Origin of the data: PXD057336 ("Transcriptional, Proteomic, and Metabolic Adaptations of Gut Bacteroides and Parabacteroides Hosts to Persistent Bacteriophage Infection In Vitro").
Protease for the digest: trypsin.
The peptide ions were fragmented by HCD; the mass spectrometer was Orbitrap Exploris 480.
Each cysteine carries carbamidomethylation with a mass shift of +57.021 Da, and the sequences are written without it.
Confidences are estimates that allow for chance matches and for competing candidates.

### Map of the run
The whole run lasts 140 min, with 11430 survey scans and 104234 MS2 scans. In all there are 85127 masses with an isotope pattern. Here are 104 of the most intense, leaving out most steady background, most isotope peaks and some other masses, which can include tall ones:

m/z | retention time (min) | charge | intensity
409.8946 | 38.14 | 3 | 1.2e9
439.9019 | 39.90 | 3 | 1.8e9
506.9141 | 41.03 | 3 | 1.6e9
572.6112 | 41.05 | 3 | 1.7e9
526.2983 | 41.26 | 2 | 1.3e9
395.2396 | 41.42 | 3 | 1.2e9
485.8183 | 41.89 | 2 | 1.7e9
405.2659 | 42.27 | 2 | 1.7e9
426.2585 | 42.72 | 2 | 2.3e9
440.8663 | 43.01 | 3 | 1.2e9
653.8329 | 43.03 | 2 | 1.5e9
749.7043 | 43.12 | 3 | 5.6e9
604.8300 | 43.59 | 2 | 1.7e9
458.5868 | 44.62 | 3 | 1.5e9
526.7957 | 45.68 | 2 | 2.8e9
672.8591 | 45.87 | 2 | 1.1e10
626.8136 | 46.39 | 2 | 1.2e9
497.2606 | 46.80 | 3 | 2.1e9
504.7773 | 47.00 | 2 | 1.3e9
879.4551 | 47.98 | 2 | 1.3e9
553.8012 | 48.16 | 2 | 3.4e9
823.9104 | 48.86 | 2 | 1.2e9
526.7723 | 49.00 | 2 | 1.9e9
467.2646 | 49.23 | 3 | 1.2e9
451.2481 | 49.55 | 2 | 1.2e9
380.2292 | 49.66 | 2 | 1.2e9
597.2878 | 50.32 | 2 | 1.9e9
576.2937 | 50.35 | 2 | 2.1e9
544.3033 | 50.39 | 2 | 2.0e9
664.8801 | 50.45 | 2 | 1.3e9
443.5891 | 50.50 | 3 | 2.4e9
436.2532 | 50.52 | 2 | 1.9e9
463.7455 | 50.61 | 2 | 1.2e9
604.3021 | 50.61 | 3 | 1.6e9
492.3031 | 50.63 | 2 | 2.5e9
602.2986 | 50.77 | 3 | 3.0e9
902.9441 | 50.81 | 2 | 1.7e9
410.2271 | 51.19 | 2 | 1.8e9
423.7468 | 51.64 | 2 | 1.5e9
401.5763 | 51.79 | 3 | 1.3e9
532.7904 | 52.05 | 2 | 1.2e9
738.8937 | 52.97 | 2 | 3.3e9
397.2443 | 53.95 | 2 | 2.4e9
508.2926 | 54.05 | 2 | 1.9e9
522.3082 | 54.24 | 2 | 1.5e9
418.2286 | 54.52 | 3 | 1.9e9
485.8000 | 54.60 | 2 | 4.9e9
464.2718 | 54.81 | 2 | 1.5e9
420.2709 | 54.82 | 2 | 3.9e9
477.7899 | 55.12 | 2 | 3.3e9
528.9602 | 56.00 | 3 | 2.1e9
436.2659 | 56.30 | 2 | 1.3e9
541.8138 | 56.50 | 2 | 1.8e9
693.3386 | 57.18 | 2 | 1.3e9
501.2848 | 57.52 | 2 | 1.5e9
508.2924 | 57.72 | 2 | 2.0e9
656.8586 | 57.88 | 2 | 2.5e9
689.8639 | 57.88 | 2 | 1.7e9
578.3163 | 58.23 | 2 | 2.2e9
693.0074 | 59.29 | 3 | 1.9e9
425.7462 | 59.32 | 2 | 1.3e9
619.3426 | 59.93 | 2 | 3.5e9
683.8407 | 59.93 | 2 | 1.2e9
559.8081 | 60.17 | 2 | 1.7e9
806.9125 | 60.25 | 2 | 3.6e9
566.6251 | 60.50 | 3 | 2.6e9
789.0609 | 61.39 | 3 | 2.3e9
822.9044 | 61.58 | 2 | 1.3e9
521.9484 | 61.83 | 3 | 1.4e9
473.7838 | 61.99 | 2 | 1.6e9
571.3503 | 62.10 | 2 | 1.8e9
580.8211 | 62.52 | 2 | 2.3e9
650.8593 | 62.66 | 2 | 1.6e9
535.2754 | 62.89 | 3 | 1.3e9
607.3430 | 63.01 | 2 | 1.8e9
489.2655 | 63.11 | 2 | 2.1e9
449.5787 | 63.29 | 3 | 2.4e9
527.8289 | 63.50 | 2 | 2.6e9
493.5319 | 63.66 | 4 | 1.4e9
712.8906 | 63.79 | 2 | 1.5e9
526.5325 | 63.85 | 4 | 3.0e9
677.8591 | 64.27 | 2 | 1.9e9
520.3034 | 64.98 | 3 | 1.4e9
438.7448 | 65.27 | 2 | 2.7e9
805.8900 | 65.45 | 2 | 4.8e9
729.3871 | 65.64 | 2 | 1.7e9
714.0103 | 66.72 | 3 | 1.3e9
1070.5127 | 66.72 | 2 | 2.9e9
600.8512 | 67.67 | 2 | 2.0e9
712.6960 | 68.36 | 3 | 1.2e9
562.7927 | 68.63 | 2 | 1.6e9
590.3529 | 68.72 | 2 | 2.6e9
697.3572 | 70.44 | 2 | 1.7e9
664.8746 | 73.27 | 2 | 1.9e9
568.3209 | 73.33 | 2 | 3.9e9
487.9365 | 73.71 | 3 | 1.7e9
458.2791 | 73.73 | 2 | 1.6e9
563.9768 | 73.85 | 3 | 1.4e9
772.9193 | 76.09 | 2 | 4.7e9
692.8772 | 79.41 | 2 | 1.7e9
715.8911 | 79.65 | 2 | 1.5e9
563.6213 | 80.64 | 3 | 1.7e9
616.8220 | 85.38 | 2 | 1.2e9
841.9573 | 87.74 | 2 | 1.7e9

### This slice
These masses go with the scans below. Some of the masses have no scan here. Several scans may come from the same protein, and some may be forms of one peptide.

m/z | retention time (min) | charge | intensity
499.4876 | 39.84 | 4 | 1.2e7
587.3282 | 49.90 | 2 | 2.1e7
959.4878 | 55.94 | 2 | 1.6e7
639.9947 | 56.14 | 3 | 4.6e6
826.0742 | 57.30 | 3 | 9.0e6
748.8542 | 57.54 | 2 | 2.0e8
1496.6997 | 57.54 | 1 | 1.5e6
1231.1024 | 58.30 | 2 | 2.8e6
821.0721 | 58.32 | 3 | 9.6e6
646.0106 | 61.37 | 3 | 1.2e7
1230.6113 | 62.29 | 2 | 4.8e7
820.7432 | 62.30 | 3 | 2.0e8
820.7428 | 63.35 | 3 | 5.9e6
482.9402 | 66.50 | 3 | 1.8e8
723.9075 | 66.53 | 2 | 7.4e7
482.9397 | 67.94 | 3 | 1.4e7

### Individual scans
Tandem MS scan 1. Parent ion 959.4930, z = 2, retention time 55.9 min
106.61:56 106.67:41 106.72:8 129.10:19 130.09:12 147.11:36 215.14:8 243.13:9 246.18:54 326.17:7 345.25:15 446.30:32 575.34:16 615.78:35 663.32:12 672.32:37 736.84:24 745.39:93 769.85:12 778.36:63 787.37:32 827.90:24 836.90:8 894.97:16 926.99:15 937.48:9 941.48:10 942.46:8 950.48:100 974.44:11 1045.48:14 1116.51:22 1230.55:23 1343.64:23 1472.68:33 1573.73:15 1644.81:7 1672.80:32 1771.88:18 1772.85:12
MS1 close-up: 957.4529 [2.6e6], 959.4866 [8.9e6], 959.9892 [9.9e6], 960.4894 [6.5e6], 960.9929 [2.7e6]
Ranking:
#1 ELADCRTQAANIETVVK | 99%
From: OmpA family protein (DWX27_03690, A0A3E4KXJ6, Bacteroides intestinalis)
Annotation: 129.10 y1-18 | 130.09 y1-17 | 147.11 y1 | 215.14 a2 | 243.13 b2 | 246.18 y2 | 345.25 y3 | 446.30 y4 | 575.34 y5 | 615.78 b11(2+) | 663.32 b12-18(2+) | 672.32 b12(2+) | 736.84 b13(2+) | 745.39 y13(2+) | 778.36 b14-18(2+) | 787.37 b14(2+) | 827.90 b15-18(2+) | 836.90 b15(2+) | 894.97 y16(2+) | 950.48 precursor-18(2+) | 974.44 b8 | 1045.48 b9 | 1116.51 b10 | 1230.55 b11 | 1343.64 b12 | 1472.68 b13 | 1573.73 b14 | 1644.81 a15 | 1672.80 b15 | 1771.88 b16

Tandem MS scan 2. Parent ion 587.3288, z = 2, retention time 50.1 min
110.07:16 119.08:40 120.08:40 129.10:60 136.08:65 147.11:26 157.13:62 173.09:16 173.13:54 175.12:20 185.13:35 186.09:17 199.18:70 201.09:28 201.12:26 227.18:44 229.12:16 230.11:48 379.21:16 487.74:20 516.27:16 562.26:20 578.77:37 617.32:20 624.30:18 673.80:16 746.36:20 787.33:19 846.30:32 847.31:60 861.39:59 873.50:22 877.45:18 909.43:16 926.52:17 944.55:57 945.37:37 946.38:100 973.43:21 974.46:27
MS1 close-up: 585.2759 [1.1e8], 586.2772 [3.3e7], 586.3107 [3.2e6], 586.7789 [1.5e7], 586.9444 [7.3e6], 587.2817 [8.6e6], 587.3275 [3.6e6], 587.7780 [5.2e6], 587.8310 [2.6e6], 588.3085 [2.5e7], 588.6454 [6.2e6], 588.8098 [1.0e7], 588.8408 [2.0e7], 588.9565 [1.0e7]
Ranking:
#1 TQAANIETVVK | 90%
From: OmpA family protein (DWX27_03690, A0A3E4KXJ6, Bacteroides intestinalis)
Annotation: 129.10 y1-18 | 147.11 y1 | 230.11 b2 | 873.50 y8 | 926.52 y9-18 | 944.55 y9

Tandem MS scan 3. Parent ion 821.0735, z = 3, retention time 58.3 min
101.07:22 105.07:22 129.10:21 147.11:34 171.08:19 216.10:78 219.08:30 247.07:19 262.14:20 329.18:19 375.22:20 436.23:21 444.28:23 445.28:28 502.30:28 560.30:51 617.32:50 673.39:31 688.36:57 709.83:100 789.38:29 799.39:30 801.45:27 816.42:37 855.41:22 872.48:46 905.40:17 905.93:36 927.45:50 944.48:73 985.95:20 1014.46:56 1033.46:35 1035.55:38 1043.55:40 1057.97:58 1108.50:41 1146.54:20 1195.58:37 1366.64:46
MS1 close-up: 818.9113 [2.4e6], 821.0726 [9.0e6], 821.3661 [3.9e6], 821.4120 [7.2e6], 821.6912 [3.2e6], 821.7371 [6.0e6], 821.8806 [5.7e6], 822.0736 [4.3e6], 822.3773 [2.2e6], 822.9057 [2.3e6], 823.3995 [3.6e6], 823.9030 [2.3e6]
Ranking:
#1 SQLSDKDMQLSNAVQQAN(deam)NLQK | 90%
From: OmpA family protein (DWX27_03690, A0A3E4KXJ6, Bacteroides intestinalis)
Annotation: 101.07 Imm-Q | 129.10 y1-18 | 147.11 y1 | 216.10 b2 | 219.08 int. DM-28 | 247.07 int. DM | 329.18 b3 | 502.30 y4 | 617.32 y5 | 688.36 y6 | 709.83 b13(2+) | 799.39 y7-17 | 816.42 y7 | 905.40 b8 | 927.45 y8-17 | 944.48 y8 | 1033.46 b9 | 1043.55 y9 | 1146.54 b10

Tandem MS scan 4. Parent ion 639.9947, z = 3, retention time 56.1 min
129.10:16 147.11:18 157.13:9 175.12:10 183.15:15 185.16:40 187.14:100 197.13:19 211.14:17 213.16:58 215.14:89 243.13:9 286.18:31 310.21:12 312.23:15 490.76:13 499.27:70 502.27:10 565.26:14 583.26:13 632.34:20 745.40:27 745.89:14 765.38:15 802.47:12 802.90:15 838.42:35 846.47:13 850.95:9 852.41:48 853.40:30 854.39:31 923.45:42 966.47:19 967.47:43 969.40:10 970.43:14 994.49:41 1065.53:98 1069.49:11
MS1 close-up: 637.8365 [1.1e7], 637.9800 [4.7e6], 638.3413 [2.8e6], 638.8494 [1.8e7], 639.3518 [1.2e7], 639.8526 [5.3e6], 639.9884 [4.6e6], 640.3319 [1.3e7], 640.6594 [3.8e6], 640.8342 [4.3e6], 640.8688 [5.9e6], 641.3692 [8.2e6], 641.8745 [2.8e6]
The same neutral mass as scan 1, at another charge and at about the same time. Recurring here: scan 1's b2, y1 and y13(2+).
Ranking:
#1 ELADCRTQAANIETVVK | 90%
From: OmpA family protein (DWX27_03690, A0A3E4KXJ6, Bacteroides intestinalis)
Annotation: 129.10 y1-18 | 147.11 y1 | 215.14 a2 | 243.13 b2 | 286.18 a3 | 745.40 y13(2+) | 802.47 y7 | 802.90 y14(2+) | 838.42 y15(2+)
Likely interfering peptide: TLAAASSLGMTEK [z=2] - 565.26 y5 | 765.38 y7 | 852.41 y8 | 923.45 y9 | 994.49 y10 | 1065.53 y11

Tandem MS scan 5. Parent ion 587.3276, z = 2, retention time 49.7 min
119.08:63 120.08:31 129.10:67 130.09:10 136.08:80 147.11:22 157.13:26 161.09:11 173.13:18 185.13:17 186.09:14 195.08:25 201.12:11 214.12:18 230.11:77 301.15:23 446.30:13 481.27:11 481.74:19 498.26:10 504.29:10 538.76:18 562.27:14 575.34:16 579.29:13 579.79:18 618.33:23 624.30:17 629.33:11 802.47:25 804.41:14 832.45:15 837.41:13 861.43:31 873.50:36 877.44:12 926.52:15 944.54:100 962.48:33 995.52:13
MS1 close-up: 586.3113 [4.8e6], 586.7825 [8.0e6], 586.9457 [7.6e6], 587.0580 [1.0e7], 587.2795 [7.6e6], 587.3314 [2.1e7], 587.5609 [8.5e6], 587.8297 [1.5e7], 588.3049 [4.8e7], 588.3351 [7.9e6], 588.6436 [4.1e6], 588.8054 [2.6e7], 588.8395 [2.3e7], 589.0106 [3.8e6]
The same precursor as scan 2 and at about the same time. Recurring here: that scan's b2, y1, y8 and y9.
Ranking:
#1 TQAANIETVVK | 99%
From: OmpA family protein (DWX27_03690, A0A3E4KXJ6, Bacteroides intestinalis)
Annotation: 129.10 y1-18 | 130.09 y1-17 | 147.11 y1 | 230.11 b2 | 301.15 b3 | 446.30 y4 | 575.34 y5 | 802.47 y7 | 873.50 y8 | 944.54 y9

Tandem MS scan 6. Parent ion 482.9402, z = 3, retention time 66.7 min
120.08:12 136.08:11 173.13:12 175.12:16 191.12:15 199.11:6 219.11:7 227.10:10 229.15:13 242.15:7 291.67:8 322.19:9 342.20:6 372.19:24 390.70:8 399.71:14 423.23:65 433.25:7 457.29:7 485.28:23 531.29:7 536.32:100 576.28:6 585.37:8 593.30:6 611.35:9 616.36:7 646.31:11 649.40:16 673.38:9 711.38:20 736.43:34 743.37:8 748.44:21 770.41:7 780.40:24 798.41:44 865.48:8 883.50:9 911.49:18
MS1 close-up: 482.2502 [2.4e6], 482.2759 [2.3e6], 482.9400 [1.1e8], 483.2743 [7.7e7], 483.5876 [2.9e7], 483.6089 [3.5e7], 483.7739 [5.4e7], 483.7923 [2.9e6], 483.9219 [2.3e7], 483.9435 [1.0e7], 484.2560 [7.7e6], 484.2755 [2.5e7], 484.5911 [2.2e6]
Ranking:
#1 TNRIPESIITFR | 99%
From: OmpA family protein (DWX27_03690, A0A3E4KXJ6, Bacteroides intestinalis)
Annotation: 120.08 Imm-F | 175.12 y1 | 199.11 int. PE-28 | 227.10 int. PE | 291.67 b5(2+) | 322.19 y2 | 372.19 b3 | 390.70 b7-18(2+) | 399.71 b7(2+) | 423.23 y3 | 457.29 a4 | 485.28 b4 | 536.32 y4 | 616.36 y10(2+) | 649.40 y5 | 673.38 y11(2+) | 711.38 b6 | 736.43 y6 | 770.41 a7 | 780.40 b7-18 | 798.41 b7 | 865.48 y7 | 883.50 a8 | 911.49 b8
Likely interfering peptide: QIHVDLPDLNER [z=3] - 242.15 b2 | 531.29 y4 | 593.30 b5 | 646.31 y5 | 743.37 y6

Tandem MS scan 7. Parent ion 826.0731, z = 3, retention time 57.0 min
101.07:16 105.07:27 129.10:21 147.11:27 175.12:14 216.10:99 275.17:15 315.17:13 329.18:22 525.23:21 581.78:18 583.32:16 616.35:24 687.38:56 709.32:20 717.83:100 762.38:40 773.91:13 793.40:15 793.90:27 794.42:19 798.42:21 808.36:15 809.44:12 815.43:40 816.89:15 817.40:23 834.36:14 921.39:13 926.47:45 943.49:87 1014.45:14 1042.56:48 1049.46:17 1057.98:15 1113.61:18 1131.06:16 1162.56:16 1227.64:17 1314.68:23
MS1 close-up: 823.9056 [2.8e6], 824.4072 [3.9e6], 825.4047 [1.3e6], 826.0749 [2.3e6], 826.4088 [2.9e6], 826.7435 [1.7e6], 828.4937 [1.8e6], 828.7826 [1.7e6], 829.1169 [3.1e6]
Relative to scan 3, this peptide measures about 15.00 Da heavier. The peaks in common include that scan's b2, b3 and y1.
Ranking:
#1 SQLSDKDM(ox)QLSNAVQQANNLQK | 99%
From: OmpA family protein (DWX27_03690, A0A3E4KXJ6, Bacteroides intestinalis)
Annotation: 101.07 Imm-Q | 129.10 y1-18 | 147.11 y1 | 216.10 b2 | 275.17 y2 | 315.17 int. LSN | 329.18 b3 | 525.23 b9(2+) | 581.78 b10(2+) | 616.35 y5 | 687.38 y6 | 709.32 b13-17(2+) | 717.83 b13(2+) | 798.42 y7-17 | 815.43 y7 | 921.39 b8 | 926.47 y8-17 | 943.49 y8 | 1042.56 y9 | 1049.46 b9 | 1113.61 y10 | 1131.06 y20(2+) | 1162.56 b10 | 1227.64 y11 | 1314.68 y12

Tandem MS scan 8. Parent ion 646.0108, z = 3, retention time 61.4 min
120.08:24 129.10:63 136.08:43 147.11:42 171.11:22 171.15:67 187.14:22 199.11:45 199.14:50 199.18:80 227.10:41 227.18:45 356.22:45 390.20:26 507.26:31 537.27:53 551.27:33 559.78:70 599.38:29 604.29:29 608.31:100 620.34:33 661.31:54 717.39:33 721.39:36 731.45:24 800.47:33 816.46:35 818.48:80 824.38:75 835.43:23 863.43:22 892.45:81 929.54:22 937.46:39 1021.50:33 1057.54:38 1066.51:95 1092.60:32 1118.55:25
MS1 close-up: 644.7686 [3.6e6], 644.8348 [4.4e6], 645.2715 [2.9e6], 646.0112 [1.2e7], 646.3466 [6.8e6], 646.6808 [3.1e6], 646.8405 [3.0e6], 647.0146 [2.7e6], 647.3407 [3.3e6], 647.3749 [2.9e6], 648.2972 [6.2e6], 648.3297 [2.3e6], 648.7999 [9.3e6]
Ranking:
#1 VVIKGYASPEGNLAFNEK | 99%
From: OmpA family protein (DWX27_03690, A0A3E4KXJ6, Bacteroides intestinalis)
Annotation: 120.08 Imm-F | 129.10 y1-18 | 136.08 Imm-Y | 147.11 y1 | 171.15 a2 | 199.11 int. PE-28 | 199.14 b2 | 227.10 int. PE | 390.20 y3 | 537.27 y4 | 551.27 y10-17(2+) | 559.78 y10(2+) | 608.31 y5 | 721.39 y6 | 800.47 b8-18 | 818.48 b8 | 835.43 y7 | 892.45 y8 | 1021.50 y9 | 1118.55 y10
Likely interfering peptide: IIEIYGPESSGK [z=2] - 227.18 b2 | 356.22 b3 | 604.29 y6 | 661.31 y7 | 824.38 y8 | 937.46 y9 | 1066.51 y10

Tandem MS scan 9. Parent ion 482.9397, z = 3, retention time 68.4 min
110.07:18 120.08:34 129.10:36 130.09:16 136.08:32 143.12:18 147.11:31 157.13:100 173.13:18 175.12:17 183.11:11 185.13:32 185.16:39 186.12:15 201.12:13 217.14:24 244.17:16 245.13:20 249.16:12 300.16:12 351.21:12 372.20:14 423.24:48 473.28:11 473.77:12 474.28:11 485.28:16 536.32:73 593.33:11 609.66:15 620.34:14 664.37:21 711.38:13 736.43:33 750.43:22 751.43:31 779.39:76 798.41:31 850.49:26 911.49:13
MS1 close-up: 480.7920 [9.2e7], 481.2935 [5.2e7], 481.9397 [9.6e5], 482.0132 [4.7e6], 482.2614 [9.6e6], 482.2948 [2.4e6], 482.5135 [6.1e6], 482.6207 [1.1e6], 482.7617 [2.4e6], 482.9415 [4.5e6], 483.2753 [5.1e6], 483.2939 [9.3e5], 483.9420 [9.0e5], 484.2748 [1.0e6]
Same precursor as scan 6, but 2 min later. Shared peaks include scan 6's b4, b6, b7, b8, y1, y3, y4 and y6.
Ranking:
#1 TNRIPESIITFR | 99%
From: OmpA family protein (DWX27_03690, A0A3E4KXJ6, Bacteroides intestinalis)
Annotation: 120.08 Imm-F | 175.12 y1 | 372.20 b3 | 423.24 y3 | 485.28 b4 | 536.32 y4 | 664.37 y11-18(2+) | 711.38 b6 | 736.43 y6 | 798.41 b7 | 911.49 b8
Likely interfering peptide: ALDALEGFK [z=2] - 147.11 y1 | 185.13 b2 | 300.16 b3 | 351.21 y3 | 593.33 y5 | 779.39 y7

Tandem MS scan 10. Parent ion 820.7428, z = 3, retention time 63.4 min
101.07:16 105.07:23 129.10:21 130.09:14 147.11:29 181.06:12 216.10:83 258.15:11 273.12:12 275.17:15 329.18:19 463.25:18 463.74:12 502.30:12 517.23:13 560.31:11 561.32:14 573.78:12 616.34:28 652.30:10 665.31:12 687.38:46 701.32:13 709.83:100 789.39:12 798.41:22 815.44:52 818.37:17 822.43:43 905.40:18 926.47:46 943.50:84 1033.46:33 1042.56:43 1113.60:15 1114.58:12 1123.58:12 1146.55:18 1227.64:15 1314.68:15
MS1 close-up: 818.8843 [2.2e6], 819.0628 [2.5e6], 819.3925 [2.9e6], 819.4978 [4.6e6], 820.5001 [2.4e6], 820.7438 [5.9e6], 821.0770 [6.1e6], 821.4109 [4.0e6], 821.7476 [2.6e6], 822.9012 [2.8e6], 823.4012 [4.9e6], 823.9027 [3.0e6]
Compared with scan 3, this peptide measures about 0.99 Da lighter. The peaks in common include scan 3's b2, b3, b8, b9, b10, b13(2+), y1 and y4. Shifted by that mass: scan 3's y5 to 616.34, y6 to 687.38, y7 to 815.44, y8 to 943.50, y9 to 1042.56.
Ranking:
#1 SQLSDKDMQLSNAVQQANNLQK | 99%
From: OmpA family protein (DWX27_03690, A0A3E4KXJ6, Bacteroides intestinalis)
Annotation: 101.07 Imm-Q | 129.10 y1-18 | 130.09 y1-17 | 147.11 y1 | 216.10 b2 | 258.15 y2-17 | 273.12 int. SNA | 275.17 y2 | 329.18 b3 | 463.74 y8-17(2+) | 502.30 y4 | 517.23 b9(2+) | 573.78 b10(2+) | 616.34 y5 | 665.31 b12-18(2+) | 687.38 y6 | 701.32 b13-17(2+) | 709.83 b13(2+) | 798.41 y7-17 | 815.44 y7 | 905.40 b8 | 926.47 y8-17 | 943.50 y8 | 1033.46 b9 | 1042.56 y9 | 1113.60 y10 | 1146.55 b10 | 1227.64 y11 | 1314.68 y12

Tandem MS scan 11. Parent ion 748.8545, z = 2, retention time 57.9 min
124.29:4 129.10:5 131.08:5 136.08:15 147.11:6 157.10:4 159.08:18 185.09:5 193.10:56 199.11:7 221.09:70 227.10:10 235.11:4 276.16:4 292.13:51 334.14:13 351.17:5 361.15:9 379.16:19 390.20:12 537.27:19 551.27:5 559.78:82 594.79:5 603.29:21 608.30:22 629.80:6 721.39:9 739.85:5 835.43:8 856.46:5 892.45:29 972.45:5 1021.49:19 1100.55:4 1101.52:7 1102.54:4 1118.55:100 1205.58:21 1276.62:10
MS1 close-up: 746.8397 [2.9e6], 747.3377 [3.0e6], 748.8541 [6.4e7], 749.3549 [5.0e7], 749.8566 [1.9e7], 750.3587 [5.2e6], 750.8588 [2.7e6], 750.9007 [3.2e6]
Compared with scan 8, this peptide measures about 439.32 Da lighter. Recurring here: that scan's y4, y5, y6, y7, y8, y9, y10 and y10(2+). Moved by the same mass: that scan's b8 to 379.16 (b4 here).
Ranking:
#1 GYASPEGNLAFNEK | 99%
From: OmpA family protein (DWX27_03690, A0A3E4KXJ6, Bacteroides intestinalis)
Annotation: 129.10 y1-18 | 131.08 int. AS-28 | 136.08 Imm-Y | 147.11 y1 | 157.10 int. SP-28 | 159.08 int. AS | 185.09 int. SP | 193.10 a2 | 199.11 int. PE-28 | 221.09 b2 | 227.10 int. PE | 235.11 int. YA | 276.16 y2 | 292.13 b3 | 351.17 a4 | 361.15 b4-18 | 379.16 b4 | 390.20 y3 | 537.27 y4 | 551.27 y10-17(2+) | 559.78 y10(2+) | 594.79 y11-17(2+) | 603.29 y11(2+) | 608.30 y5 | 629.80 y12-18(2+) | 721.39 y6 | 739.85 precursor-18(2+) | 835.43 y7 | 892.45 y8 | 1021.49 y9 | 1100.55 y10-18 | 1101.52 y10-17 | 1118.55 y10 | 1205.58 y11 | 1276.62 y12

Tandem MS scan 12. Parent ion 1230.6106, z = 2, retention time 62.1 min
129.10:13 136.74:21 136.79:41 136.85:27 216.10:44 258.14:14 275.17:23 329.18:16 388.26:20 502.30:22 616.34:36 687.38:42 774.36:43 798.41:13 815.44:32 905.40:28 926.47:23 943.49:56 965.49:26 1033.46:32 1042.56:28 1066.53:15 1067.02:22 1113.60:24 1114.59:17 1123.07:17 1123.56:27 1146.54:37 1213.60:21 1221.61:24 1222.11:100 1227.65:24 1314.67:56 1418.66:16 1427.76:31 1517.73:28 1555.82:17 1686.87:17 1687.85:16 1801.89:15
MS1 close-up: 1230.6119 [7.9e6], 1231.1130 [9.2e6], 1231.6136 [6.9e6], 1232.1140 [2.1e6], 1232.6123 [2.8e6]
The same neutral mass as scan 10, at another charge. Recurring here: that scan's y5, y6, y7, y8, y9, y10, y11 and y12.
Ranking:
#1 SQLSDKDMQLSNAVQQANNLQK | 99%
From: OmpA family protein (DWX27_03690, A0A3E4KXJ6, Bacteroides intestinalis)
Annotation: 129.10 y1-18 | 216.10 b2 | 258.14 y2-17 | 275.17 y2 | 329.18 b3 | 388.26 y3 | 502.30 y4 | 616.34 y5 | 687.38 y6 | 774.36 b7 | 798.41 y7-17 | 815.44 y7 | 905.40 b8 | 926.47 y8-17 | 943.49 y8 | 965.49 y17(2+) | 1033.46 b9 | 1042.56 y9 | 1066.53 y19(2+) | 1113.60 y10 | 1123.07 y20(2+) | 1123.56 y20(2+) M+1 | 1146.54 b10 | 1221.61 precursor-18(2+) | 1227.65 y11 | 1314.67 y12 | 1418.66 b13 | 1427.76 y13 | 1517.73 b14 | 1555.82 y14 | 1686.87 y15 | 1801.89 y16

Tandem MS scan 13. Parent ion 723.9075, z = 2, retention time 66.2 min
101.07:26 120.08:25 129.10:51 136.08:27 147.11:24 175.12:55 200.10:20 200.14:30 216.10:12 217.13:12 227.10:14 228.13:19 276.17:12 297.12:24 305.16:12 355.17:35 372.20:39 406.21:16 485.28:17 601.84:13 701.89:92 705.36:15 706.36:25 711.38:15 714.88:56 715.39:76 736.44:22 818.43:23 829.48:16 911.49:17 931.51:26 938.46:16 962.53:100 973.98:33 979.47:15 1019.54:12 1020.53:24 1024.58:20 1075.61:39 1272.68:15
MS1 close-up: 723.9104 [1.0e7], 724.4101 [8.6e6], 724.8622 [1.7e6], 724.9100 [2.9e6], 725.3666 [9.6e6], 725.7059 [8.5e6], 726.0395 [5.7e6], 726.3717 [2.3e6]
The same neutral mass as scan 6, in a different charge state and at about the same time. The peaks in common include that scan's b3, b4, b6, b8, y1 and y6.
Ranking:
#1 TNRIPESIITFR | 99%
From: OmpA family protein (DWX27_03690, A0A3E4KXJ6, Bacteroides intestinalis)
Annotation: 120.08 Imm-F | 175.12 y1 | 216.10 b2 | 227.10 int. PE | 305.16 y2-17 | 355.17 b3-17 | 372.20 b3 | 406.21 y3-17 | 485.28 b4 | 711.38 b6 | 715.39 precursor-17(2+) | 736.44 y6 | 911.49 b8 | 962.53 y8 | 1024.58 b9 | 1075.61 y9 | 1272.68 b11

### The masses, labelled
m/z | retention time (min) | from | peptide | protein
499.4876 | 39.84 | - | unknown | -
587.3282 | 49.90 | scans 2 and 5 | TQAANIETVVK | OmpA family protein (A0A3E4KXJ6)
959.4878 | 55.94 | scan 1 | ELADCRTQAANIETVVK | OmpA family protein (A0A3E4KXJ6)
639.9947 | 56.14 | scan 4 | ELADCRTQAANIETVVK | OmpA family protein (A0A3E4KXJ6)
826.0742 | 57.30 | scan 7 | SQLSDKDM(ox)QLSNAVQQANNLQK | OmpA family protein (A0A3E4KXJ6)
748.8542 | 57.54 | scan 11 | GYASPEGNLAFNEK | OmpA family protein (A0A3E4KXJ6)
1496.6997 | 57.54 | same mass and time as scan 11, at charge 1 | GYASPEGNLAFNEK | OmpA family protein (A0A3E4KXJ6)
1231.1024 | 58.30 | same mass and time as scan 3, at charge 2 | SQLSDKDMQLSNAVQQAN(deam)NLQK | OmpA family protein (A0A3E4KXJ6)
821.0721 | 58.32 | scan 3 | SQLSDKDMQLSNAVQQAN(deam)NLQK | OmpA family protein (A0A3E4KXJ6)
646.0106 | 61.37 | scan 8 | VVIKGYASPEGNLAFNEK | OmpA family protein (A0A3E4KXJ6)
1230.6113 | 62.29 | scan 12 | SQLSDKDMQLSNAVQQANNLQK | OmpA family protein (A0A3E4KXJ6)
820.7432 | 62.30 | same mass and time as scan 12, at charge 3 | SQLSDKDMQLSNAVQQANNLQK | OmpA family protein (A0A3E4KXJ6)
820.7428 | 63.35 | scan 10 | SQLSDKDMQLSNAVQQANNLQK | OmpA family protein (A0A3E4KXJ6)
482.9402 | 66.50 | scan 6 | TNRIPESIITFR | OmpA family protein (A0A3E4KXJ6)
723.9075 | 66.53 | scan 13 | TNRIPESIITFR | OmpA family protein (A0A3E4KXJ6)
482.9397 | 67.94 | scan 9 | TNRIPESIITFR | OmpA family protein (A0A3E4KXJ6)

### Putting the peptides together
- Scans 1, 2, 3, 4, 5, 6, 7, 8, 9, 10, 11, 12 and 13: 6 peptides of OmpA family protein (DWX27_03690, A0A3E4KXJ6, Bacteroides intestinalis). These scans cover residues 232-282 and 311-328 of its 380 residues.